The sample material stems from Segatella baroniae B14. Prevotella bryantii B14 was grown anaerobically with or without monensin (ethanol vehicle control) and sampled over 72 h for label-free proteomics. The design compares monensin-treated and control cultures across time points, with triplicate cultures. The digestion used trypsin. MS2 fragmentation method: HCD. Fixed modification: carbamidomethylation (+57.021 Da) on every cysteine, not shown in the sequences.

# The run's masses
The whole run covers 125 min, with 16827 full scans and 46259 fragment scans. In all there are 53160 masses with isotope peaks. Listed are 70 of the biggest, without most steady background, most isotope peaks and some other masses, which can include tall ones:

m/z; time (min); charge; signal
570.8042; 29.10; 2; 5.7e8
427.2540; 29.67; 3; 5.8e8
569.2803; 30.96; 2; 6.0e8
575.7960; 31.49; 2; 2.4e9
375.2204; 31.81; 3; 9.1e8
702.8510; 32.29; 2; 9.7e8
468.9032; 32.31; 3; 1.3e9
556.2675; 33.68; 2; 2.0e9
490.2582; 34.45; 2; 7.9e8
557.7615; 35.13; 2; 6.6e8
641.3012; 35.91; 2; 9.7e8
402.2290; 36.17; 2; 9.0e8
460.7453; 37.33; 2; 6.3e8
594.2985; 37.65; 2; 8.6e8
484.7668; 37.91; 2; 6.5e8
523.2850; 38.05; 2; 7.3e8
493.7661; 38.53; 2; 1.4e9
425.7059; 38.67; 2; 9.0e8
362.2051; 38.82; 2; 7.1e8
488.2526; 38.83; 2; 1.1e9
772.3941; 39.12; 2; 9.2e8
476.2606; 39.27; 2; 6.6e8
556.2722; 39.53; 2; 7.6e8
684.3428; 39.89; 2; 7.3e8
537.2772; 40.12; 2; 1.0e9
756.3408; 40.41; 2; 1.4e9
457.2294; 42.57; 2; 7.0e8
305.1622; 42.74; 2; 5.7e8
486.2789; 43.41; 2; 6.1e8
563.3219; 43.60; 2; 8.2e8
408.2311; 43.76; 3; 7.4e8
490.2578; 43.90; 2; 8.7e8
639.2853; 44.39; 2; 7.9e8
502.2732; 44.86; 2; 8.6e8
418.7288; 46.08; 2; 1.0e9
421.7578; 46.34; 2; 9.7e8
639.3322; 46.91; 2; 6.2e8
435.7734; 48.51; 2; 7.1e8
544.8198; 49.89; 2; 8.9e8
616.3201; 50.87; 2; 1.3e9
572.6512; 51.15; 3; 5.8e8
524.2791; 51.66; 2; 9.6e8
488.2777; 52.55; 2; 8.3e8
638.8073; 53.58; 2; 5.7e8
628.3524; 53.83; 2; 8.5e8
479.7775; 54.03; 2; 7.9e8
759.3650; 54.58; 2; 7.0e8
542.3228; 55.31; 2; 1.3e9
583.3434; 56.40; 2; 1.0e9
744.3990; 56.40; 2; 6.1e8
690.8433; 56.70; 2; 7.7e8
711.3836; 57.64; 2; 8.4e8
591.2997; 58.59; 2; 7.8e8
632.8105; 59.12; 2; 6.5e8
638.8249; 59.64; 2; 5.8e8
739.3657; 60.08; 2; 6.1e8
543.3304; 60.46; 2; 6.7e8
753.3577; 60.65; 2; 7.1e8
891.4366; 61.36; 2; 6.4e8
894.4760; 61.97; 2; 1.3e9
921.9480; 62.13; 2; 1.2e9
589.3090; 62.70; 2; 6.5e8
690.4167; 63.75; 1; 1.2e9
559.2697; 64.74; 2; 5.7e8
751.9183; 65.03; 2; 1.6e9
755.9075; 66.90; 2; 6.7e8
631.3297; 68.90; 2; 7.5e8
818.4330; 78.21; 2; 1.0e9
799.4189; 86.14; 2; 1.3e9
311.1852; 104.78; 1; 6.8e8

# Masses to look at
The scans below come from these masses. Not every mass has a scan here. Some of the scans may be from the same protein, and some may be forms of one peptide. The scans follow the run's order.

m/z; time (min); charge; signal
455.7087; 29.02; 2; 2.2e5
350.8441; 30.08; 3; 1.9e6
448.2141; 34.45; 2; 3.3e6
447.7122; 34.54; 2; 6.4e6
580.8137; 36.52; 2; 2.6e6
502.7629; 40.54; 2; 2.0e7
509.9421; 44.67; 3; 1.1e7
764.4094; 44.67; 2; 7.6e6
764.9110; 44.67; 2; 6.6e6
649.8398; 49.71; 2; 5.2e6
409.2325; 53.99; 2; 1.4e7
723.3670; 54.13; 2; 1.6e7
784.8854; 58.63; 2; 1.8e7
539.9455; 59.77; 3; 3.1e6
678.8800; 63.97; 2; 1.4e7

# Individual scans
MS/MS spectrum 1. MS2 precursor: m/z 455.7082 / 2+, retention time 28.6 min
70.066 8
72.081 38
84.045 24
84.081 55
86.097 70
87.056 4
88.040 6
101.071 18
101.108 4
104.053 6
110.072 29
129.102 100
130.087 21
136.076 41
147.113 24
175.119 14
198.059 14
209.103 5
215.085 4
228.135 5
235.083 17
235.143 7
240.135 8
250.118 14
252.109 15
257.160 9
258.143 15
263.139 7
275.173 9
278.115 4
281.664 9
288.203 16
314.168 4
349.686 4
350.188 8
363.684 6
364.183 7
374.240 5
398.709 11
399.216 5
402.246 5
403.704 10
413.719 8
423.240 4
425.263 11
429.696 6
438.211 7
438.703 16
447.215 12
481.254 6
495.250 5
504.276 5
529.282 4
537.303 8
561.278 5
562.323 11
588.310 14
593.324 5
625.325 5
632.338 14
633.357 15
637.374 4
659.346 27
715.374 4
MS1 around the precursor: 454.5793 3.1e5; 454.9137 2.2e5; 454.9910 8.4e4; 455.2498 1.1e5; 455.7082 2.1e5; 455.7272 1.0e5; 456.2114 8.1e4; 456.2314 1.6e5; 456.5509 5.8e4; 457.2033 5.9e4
Match: M[Oxidation]MQSEIR
Match confidence: likely
Lower-ranked matches: MM[Oxidation]QSEIR, unlikely
Labelled peaks (first sequence): 84.045 -> E-H2O immonium; 86.097 -> L/I immonium; 101.071 -> Q immonium; 104.053 -> M immonium; 175.119 -> y1+; 215.085 -> b2-CH4SO+; 288.203 -> y2+; 504.276 -> y4+; 632.338 -> y5+

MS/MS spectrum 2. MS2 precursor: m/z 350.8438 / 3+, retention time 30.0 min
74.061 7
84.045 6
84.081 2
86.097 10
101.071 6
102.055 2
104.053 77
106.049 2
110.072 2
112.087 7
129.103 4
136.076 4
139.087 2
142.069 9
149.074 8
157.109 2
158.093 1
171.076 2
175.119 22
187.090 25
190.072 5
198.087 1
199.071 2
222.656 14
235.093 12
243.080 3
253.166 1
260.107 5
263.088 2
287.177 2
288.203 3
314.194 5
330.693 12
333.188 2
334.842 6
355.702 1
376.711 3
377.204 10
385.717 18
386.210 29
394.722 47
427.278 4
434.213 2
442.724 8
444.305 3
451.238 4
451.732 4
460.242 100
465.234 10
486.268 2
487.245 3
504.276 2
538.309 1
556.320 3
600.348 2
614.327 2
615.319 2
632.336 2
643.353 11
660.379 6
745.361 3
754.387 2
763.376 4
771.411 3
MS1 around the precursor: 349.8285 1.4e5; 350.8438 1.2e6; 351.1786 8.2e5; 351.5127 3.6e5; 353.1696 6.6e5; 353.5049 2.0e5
Match: MMQSEIRR
Match confidence: confident
Lower-ranked matches: n/a
Labelled peaks: 84.045 -> E-H2O immonium; 86.097 -> L/I immonium; 101.071 -> Q immonium; 102.055 -> E immonium; 104.053 -> M immonium; 112.087 -> R-NH3 immonium; 157.109 -> y1-H2O+; 158.093 -> y1-NH3+; 175.119 -> y1+; 222.656 -> y3++; 235.093 -> a2+; 260.107 -> internal MQ; 263.088 -> b2+; 287.177 -> y4++; 314.194 -> y2-NH3+; 330.693 -> y5++; 385.717 -> y6-H2O++; 386.210 -> y6-NH3++; 394.722 -> y6++; 427.278 -> y3-NH3+; 444.305 -> y3+; 451.238 -> y7-H2O++; 451.732 -> y7-NH3++; 460.242 -> y7++; 486.268 -> internal SEIR; 556.320 -> y4-NH3+; 643.353 -> y5-NH3+; 660.379 -> y5+; 771.411 -> y6-NH3+

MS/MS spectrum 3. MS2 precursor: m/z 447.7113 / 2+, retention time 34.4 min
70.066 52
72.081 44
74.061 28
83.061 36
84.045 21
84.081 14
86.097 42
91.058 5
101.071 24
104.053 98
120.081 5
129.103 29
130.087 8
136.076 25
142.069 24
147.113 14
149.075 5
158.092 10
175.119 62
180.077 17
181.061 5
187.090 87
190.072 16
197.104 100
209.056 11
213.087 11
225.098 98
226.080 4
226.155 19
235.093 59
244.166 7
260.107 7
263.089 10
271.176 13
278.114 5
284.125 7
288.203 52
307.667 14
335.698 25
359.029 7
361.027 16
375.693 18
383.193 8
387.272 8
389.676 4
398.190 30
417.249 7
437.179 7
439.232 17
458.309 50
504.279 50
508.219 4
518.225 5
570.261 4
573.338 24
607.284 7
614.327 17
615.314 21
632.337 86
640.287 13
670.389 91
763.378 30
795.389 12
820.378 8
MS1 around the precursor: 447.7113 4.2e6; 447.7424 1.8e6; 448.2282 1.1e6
Against scan 2, this peptide measures about 156.10 Da lighter. Shared peaks include that scan's b2+ and y1+. Shifted by that mass: that scan's y3+ to 288.203 (y2+ here), y5+ to 504.279 (y4+ here).
Match: MMQSEIR
Match confidence: confident
Lower-ranked matches: n/a
Labelled peaks: 84.045 -> E-H2O immonium; 86.097 -> L/I immonium; 101.071 -> Q immonium; 104.053 -> M immonium; 158.092 -> y1-NH3+; 175.119 -> y1+; 235.093 -> a2+; 263.089 -> b2+; 271.176 -> y2-NH3+; 288.203 -> y2+; 307.667 -> y5-H2O++; 417.249 -> y3+; 504.279 -> y4+; 614.327 -> y5-H2O+; 615.314 -> y5-NH3+; 632.337 -> y5+; 763.378 -> y6+

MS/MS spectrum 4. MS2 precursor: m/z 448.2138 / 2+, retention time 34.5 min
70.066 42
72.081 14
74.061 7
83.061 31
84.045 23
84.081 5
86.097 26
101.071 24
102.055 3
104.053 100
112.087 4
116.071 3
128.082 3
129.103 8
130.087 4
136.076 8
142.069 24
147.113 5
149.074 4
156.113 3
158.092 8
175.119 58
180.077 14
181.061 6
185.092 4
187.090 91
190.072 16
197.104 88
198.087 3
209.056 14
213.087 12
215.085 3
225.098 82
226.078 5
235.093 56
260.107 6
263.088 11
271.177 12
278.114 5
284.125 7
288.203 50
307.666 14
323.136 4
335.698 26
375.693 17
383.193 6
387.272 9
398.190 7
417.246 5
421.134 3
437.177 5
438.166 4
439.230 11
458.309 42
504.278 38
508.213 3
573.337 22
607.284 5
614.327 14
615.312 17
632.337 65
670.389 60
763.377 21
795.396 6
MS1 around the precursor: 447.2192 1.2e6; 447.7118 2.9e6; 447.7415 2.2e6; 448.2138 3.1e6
Match: MMQSEIR as its M+1 isotope
Match confidence: confident
Lower-ranked matches: n/a
Labelled peaks: 84.045 -> E-H2O immonium; 86.097 -> L/I immonium; 101.071 -> Q immonium; 102.055 -> E immonium; 104.053 -> M immonium; 112.087 -> R-NH3 immonium; 158.092 -> y1-NH3+; 175.119 -> y1+; 235.093 -> a2+; 263.088 -> b2+; 271.177 -> y2-NH3+; 288.203 -> y2+; 307.666 -> y5-H2O++; 417.246 -> y3+; 504.278 -> y4+; 614.327 -> y5-H2O+; 615.312 -> y5-NH3+; 632.337 -> y5+; 763.377 -> y6+

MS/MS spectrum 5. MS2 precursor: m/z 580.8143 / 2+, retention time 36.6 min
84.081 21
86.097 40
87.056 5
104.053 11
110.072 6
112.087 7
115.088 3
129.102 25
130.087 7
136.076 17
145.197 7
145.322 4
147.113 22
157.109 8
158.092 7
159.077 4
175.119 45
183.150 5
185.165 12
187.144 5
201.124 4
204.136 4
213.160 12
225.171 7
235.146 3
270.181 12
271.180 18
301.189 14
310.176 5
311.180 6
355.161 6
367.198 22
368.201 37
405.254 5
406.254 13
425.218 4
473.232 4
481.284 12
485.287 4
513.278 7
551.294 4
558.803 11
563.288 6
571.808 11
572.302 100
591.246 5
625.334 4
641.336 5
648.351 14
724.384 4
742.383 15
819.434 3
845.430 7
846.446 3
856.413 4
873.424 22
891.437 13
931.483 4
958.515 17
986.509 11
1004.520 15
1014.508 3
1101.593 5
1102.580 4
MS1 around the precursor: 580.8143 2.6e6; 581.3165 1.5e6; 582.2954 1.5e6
Match: RINEGATMIR
Match confidence: confident
Lower-ranked matches: n/a
Labelled peaks: 86.097 -> L/I immonium; 87.056 -> N immonium; 104.053 -> M immonium; 112.087 -> R-NH3 immonium; 157.109 -> y1-H2O+; 158.092 -> y1-NH3+; 175.119 -> y1+; 485.287 -> a4+; 513.278 -> b4+; 571.808 -> p-H2O++; 572.302 -> p-NH3++; 641.336 -> b6+; 648.351 -> y6+; 742.383 -> b7+; 845.430 -> a8+; 873.424 -> b8+; 891.437 -> y8+; 958.515 -> a9+; 986.509 -> b9+; 1004.520 -> y9+

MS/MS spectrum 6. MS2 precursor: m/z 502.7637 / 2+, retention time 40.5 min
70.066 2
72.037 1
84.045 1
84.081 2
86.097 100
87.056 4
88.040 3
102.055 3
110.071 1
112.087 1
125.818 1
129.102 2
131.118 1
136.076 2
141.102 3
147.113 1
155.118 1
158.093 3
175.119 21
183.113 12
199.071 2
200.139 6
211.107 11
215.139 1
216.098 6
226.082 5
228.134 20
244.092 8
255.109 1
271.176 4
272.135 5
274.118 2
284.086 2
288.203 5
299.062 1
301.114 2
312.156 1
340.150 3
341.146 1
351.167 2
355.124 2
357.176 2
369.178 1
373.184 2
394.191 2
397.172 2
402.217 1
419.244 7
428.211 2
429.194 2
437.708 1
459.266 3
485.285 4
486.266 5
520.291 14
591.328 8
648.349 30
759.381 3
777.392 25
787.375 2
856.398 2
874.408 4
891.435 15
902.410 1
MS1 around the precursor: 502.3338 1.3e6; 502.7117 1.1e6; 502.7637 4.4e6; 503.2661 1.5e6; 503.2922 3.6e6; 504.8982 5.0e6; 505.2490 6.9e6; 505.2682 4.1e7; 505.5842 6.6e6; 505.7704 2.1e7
Relative to scan 5, the neutral mass is about 156.10 Da lighter. Shared peaks include that scan's y1+, y6+ and y8+. Moved by the same mass: scan 5's b4+ to 357.176 (b3+ here).
Match: INEGATMIR
Match confidence: confident
Lower-ranked matches: n/a
Labelled peaks: 84.045 -> E-H2O immonium; 86.097 -> L/I immonium; 87.056 -> N immonium; 102.055 -> E immonium; 112.087 -> R-NH3 immonium; 158.093 -> y1-NH3+; 175.119 -> y1+; 200.139 -> a2+; 211.107 -> b2-NH3+; 216.098 -> internal NE-CO; 226.082 -> internal NE-H2O; 228.134 -> b2+; 244.092 -> internal NE; 271.176 -> y2-NH3+; 288.203 -> y2+; 301.114 -> internal NEG; 340.150 -> b3-NH3+; 357.176 -> b3+; 397.172 -> b4-NH3+; 402.217 -> y3-NH3+; 419.244 -> y3+; 437.708 -> y8-NH3++; 520.291 -> y4+; 591.328 -> y5+; 648.349 -> y6+; 759.381 -> y7-H2O+; 777.392 -> y7+; 874.408 -> y8-NH3+; 891.435 -> y8+

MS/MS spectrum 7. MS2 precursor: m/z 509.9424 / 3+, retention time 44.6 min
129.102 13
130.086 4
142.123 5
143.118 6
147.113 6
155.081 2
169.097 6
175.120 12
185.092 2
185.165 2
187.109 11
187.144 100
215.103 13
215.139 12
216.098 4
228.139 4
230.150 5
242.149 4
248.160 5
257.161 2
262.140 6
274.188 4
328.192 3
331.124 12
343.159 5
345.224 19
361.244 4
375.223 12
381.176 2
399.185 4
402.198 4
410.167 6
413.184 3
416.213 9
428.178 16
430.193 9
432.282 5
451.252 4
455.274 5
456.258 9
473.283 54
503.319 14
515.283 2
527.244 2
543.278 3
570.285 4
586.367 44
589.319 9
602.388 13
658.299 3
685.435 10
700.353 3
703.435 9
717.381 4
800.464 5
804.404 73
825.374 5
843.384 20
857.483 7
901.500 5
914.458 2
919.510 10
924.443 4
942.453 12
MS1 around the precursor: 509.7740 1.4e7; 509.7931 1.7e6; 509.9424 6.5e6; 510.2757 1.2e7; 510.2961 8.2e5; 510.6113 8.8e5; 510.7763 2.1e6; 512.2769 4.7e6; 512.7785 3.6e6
Match: TKGEPGTGDVIQAVR
Match confidence: confident
Lower-ranked matches: n/a
Labelled peaks: 175.120 -> y1+; 216.098 -> internal GTG; 230.150 -> b2+; 257.161 -> y2-NH3+; 274.188 -> y2+; 331.124 -> internal GTGD; 345.224 -> y3+; 399.185 -> b4-NH3+; 416.213 -> b4+; 428.178 -> internal PGTGD; 455.274 -> y4-H2O+; 456.258 -> y4-NH3+; 473.283 -> y4+; 527.244 -> internal PGTGDV; 570.285 -> b6+; 586.367 -> y5+; 685.435 -> y6+; 800.464 -> y7+; 825.374 -> b9-H2O+; 843.384 -> b9+; 857.483 -> y8+; 914.458 -> a10+; 924.443 -> b10-H2O+; 942.453 -> b10+
Looks chimeric with: VDTTVAALTK, 2+, precursor 509.79. Ions: 147.113 -> y1+; 215.103 -> b2+; 248.160 -> y2+; 361.244 -> y3+; 432.282 -> y4+; 503.319 -> y5+; 602.388 -> y6+; 703.435 -> y7+; 919.510 -> y9+

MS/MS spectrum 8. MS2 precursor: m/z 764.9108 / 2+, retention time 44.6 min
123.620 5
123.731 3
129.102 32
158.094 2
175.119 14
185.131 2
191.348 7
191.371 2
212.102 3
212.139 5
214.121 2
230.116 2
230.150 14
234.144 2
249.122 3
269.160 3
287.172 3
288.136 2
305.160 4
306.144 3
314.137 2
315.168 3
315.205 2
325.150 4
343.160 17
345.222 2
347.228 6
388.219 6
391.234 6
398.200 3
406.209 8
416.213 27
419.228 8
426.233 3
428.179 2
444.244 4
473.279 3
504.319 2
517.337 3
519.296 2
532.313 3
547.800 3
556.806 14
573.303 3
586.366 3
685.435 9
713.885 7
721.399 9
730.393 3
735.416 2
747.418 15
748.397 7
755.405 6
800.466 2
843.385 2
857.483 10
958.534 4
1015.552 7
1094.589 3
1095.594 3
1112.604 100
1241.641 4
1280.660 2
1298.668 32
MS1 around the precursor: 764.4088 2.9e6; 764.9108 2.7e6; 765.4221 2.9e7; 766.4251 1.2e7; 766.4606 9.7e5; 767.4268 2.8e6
Match: TKGEPGTGDVIQAVR as its M+1 isotope
Match confidence: confident
Lower-ranked matches: n/a
Labelled peaks: 158.094 -> y1-NH3+; 175.119 -> y1+; 212.139 -> b2-H2O+; 230.150 -> b2+; 269.160 -> b3-H2O+; 287.172 -> b3+; 315.168 -> internal KGE; 345.222 -> y3+; 388.219 -> a4+; 398.200 -> b4-H2O+; 416.213 -> b4+; 428.179 -> internal PGTGD; 473.279 -> y4+; 547.800 -> y11-H2O++; 556.806 -> y11++; 586.366 -> y5+; 685.435 -> y6+; 713.885 -> y14++; 755.405 -> p-H2O++; 800.466 -> y7+; 843.385 -> b9+; 857.483 -> y8+; 958.534 -> y9+; 1015.552 -> y10+; 1094.589 -> y11-H2O+; 1095.594 -> y11-H2O+ iso1; 1112.604 -> y11+; 1241.641 -> y12+; 1280.660 -> y13-H2O+; 1298.668 -> y13+

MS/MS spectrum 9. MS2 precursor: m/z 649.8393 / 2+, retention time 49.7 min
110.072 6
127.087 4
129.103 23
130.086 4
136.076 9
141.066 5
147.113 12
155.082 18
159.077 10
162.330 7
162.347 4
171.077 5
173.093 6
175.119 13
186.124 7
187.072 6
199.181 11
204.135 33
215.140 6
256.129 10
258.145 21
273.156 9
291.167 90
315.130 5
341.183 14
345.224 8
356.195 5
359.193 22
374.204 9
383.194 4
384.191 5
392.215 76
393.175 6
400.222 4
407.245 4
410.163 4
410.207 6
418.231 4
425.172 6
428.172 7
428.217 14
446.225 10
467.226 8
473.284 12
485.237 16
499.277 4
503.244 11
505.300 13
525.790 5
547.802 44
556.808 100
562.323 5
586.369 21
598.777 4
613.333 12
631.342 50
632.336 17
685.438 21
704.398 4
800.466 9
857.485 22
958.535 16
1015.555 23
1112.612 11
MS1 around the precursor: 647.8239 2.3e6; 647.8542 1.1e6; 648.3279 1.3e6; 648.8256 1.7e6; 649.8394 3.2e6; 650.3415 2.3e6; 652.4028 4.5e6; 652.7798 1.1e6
Compared with scan 7, this peptide measures about 229.14 Da lighter. Recurring here: that scan's y1+, y3+, y4+, y5+, y6+, y7+ and y8+. Moved by the same mass: scan 7's b4+ to 187.072 (b2+ here).
Match: GEPGTGDVIQAVR
Match confidence: confident
Lower-ranked matches: n/a
Labelled peaks: 127.087 -> internal PG-CO; 155.082 -> internal PG; 159.077 -> a2+; 175.119 -> y1+; 187.072 -> b2+; 256.129 -> a3+; 345.224 -> y3+; 473.284 -> y4+; 499.277 -> y10-H2O++; 547.802 -> y11-H2O++; 556.808 -> y11++; 586.369 -> y5+; 685.438 -> y6+; 800.466 -> y7+; 857.485 -> y8+; 958.535 -> y9+; 1015.555 -> y10+; 1112.612 -> y11+

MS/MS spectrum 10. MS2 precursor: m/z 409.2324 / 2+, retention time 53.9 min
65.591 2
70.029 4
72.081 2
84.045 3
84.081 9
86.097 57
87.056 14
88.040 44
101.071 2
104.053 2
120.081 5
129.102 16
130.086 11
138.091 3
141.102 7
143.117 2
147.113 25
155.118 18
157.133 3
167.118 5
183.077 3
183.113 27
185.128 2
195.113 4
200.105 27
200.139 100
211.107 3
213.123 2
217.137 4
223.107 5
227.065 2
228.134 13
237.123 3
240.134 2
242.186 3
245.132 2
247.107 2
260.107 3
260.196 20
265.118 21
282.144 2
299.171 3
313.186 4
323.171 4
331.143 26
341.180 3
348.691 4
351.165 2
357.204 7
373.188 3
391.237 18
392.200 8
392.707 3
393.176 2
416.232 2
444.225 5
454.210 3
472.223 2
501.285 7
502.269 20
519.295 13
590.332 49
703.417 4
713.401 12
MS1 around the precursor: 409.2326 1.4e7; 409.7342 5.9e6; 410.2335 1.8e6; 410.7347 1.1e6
Match: NLAQMLK
Match confidence: confident
Lower-ranked matches: n/a
Labelled peaks: 84.045 -> Q-NH3 immonium; 84.081 -> K-NH3 immonium; 86.097 -> L/I immonium; 87.056 -> a1+; 101.071 -> Q immonium; 104.053 -> M immonium; 129.102 -> y1-H2O+; 130.086 -> y1-NH3+; 147.113 -> y1+; 157.133 -> internal LA-CO; 185.128 -> internal LA; 200.105 -> internal AQ; 200.139 -> a2+; 211.107 -> b2-NH3+; 217.137 -> internal ML-CO; 228.134 -> b2+; 242.186 -> y2-H2O+; 245.132 -> internal ML; 260.107 -> internal QM; 260.196 -> y2+; 282.144 -> b3-NH3+; 299.171 -> b3+; 313.186 -> internal LAQ; 331.143 -> internal AQM; 373.188 -> internal QML; 391.237 -> y3+; 444.225 -> internal LAQM; 501.285 -> y4-H2O+; 502.269 -> y4-NH3+; 519.295 -> y4+; 590.332 -> y5+; 703.417 -> y6+

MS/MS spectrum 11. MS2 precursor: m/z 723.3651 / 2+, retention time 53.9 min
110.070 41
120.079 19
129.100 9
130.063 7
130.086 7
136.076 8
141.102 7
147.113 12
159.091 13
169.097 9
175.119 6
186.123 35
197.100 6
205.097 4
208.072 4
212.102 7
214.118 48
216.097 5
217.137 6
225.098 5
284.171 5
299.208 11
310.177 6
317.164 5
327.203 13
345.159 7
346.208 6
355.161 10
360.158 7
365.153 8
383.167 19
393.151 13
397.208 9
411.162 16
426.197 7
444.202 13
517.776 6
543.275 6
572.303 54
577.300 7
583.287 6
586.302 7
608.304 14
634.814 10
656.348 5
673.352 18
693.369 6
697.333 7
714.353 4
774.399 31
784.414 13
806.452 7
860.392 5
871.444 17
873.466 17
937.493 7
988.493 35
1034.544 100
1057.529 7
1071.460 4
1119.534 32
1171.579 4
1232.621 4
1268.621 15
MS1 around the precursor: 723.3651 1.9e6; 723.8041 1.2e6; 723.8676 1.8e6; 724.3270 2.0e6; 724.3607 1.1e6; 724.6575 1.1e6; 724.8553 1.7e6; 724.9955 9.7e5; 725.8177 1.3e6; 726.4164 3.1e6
Match: GGVIMDVTTPEQAK
Match confidence: confident
Lower-ranked matches: n/a
Labelled peaks: 130.086 -> y1-NH3+; 147.113 -> y1+; 186.123 -> a3+; 214.118 -> b3+; 299.208 -> a4+; 327.203 -> b4+; 346.208 -> y3+; 355.161 -> internal PEQ; 360.158 -> internal IMD; 426.197 -> internal PEQA; 572.303 -> y5+; 608.304 -> y11-NH3++; 673.352 -> y6+; 774.399 -> y7+; 873.466 -> y8+; 988.493 -> y9+; 1119.534 -> y10+; 1232.621 -> y11+

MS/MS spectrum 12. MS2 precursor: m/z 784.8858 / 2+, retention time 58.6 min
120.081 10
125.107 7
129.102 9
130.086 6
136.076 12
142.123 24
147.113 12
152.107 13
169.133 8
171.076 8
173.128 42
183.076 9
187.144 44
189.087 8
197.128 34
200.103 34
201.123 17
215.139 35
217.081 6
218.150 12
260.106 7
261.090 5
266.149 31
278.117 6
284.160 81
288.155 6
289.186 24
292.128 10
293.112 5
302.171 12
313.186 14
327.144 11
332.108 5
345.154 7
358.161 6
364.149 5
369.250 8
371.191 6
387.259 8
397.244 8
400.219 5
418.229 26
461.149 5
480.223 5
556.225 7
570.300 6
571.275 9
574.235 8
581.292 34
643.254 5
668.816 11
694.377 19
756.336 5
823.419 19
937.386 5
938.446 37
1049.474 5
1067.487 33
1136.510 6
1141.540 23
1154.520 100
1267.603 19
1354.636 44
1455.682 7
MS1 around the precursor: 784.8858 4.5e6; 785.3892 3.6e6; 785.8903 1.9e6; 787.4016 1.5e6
Match: LTSLSEDELYEAAK
Match confidence: confident
Lower-ranked matches: n/a
Labelled peaks: 129.102 -> y1-H2O+; 130.086 -> y1-NH3+; 136.076 -> Y immonium; 147.113 -> y1+; 171.076 -> internal TS-H2O; 187.144 -> a2+; 189.087 -> internal TS; 197.128 -> b2-H2O+; 201.123 -> y2-NH3+; 215.139 -> b2+; 217.081 -> internal SE; 218.150 -> y2+; 284.160 -> b3-H2O+; 288.155 -> internal SLS; 289.186 -> y3+; 293.112 -> internal YE; 302.171 -> b3+; 332.108 -> internal SED; 358.161 -> internal DEL; 364.149 -> internal YEA; 397.244 -> b4-H2O+; 400.219 -> y4-H2O+; 418.229 -> y4+; 461.149 -> internal SEDE; 581.292 -> y5+; 668.816 -> y12-H2O++; 694.377 -> y6+; 823.419 -> y7+; 938.446 -> y8+; 1049.474 -> y9-H2O+; 1067.487 -> y9+; 1136.510 -> y10-H2O+; 1154.520 -> y10+; 1267.603 -> y11+; 1354.636 -> y12+; 1455.682 -> y13+

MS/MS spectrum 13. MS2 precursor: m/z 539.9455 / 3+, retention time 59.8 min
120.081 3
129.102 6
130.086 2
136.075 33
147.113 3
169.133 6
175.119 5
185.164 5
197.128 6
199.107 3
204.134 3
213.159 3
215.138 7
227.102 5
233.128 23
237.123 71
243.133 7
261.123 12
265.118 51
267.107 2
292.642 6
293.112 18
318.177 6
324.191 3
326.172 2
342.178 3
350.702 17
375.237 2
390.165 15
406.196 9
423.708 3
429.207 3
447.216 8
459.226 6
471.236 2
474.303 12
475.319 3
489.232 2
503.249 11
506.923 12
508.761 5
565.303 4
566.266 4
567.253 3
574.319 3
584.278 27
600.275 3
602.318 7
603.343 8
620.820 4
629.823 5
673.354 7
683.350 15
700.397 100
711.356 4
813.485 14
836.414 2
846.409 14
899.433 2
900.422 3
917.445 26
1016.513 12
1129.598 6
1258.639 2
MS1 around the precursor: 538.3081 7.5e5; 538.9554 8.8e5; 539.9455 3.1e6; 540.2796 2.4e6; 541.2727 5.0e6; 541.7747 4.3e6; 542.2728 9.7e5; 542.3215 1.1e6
Match: VPYELVAYVHENGK
Match confidence: confident
Lower-ranked matches: n/a
Labelled peaks: 129.102 -> y1-H2O+; 130.086 -> y1-NH3+; 136.075 -> Y immonium; 147.113 -> y1+; 169.133 -> a2+; 197.128 -> b2+; 204.134 -> y2+; 292.642 -> y5++; 318.177 -> y3+; 342.178 -> y6++; 390.165 -> internal PYE; 406.196 -> internal YEL; 423.708 -> y7++; 429.207 -> y4-H2O+; 447.216 -> y4+; 459.226 -> y8++; 471.236 -> internal AYVH; 489.232 -> b4+; 503.249 -> internal PYEL; 506.923 -> y13+++; 508.761 -> y9++; 565.303 -> y10++; 566.266 -> y5-H2O+; 567.253 -> y5-NH3+; 574.319 -> a5+; 584.278 -> y5+; 602.318 -> b5+; 620.820 -> y11-H2O++; 629.823 -> y11++; 673.354 -> internal PYELVA; 683.350 -> y6+; 711.356 -> y12++; 846.409 -> y7+; 899.433 -> y8-H2O+; 900.422 -> y8-NH3+; 917.445 -> y8+; 1016.513 -> y9+; 1129.598 -> y10+; 1258.639 -> y11+

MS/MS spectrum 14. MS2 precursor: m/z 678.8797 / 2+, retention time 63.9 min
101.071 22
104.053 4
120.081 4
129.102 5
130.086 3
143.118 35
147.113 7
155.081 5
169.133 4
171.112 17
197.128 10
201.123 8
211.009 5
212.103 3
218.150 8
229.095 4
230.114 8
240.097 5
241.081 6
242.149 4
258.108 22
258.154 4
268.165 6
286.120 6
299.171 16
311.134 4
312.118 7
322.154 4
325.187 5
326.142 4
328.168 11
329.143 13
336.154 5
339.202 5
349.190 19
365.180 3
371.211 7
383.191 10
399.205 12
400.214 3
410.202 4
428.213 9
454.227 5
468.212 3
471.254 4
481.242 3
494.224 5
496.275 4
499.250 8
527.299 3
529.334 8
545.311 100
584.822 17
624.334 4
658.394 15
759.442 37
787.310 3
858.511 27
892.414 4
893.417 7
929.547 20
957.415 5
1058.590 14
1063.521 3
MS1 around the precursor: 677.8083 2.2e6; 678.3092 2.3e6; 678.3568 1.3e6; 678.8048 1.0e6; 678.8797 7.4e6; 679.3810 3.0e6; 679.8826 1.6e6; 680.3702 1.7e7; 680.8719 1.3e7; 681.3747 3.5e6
Match: GIQEAVTIPVMAK
Match confidence: confident
Lower-ranked matches: n/a
Labelled peaks: 101.071 -> Q immonium; 104.053 -> M immonium; 129.102 -> y1-H2O+; 130.086 -> y1-NH3+; 143.118 -> a2+; 147.113 -> y1+; 169.133 -> internal PV-CO; 171.112 -> b2+; 197.128 -> internal PV; 201.123 -> y2-NH3+; 218.150 -> y2+; 230.114 -> internal QE-CO; 240.097 -> internal QE-H2O; 242.149 -> internal IQ; 258.108 -> internal QE; 299.171 -> b3+; 311.134 -> internal QEA-H2O; 328.168 -> internal PVM; 329.143 -> internal QEA; 349.190 -> y3+; 399.205 -> internal PVMA; 410.202 -> b4-H2O+; 428.213 -> b4+; 471.254 -> a5+; 481.242 -> b5-H2O+; 499.250 -> b5+; 545.311 -> y5+; 584.822 -> y11-H2O++; 658.394 -> y6+; 759.442 -> y7+; 858.511 -> y8+; 929.547 -> y9+; 1058.590 -> y10+

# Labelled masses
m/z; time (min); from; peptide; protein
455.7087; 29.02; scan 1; M[Oxidation]MQSEIR (site uncertain); pdxS
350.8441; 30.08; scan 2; MMQSEIRR; pdxS
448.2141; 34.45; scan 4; MMQSEIR as its M+1 isotope; pdxS
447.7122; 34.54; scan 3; MMQSEIR; pdxS
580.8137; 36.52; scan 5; RINEGATMIR; pdxS
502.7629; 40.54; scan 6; INEGATMIR; pdxS
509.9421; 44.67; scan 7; TKGEPGTGDVIQAVR; pdxS
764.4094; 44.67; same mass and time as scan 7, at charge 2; TKGEPGTGDVIQAVR; pdxS
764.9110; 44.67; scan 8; TKGEPGTGDVIQAVR as its M+1 isotope; pdxS
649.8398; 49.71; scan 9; GEPGTGDVIQAVR; pdxS
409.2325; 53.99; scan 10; NLAQMLK; pdxS
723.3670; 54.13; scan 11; GGVIMDVTTPEQAK; pdxS
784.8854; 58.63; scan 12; LTSLSEDELYEAAK; pdxS
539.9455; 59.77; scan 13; VPYELVAYVHENGK; pdxS
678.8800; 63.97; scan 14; GIQEAVTIPVMAK; pdxS

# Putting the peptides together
- Scans 1, 2, 3, 4, 5, 6, 7, 8, 9, 10, 11, 12, 13 and 14: 11 peptides of Pyridoxal 5'-phosphate synthase subunit PdxS (pdxS, D8DSV8, Segatella baroniae). These scans cover residues 10-30, 67-79, 136-160, 164-185 and 189-202 of its 290 residues.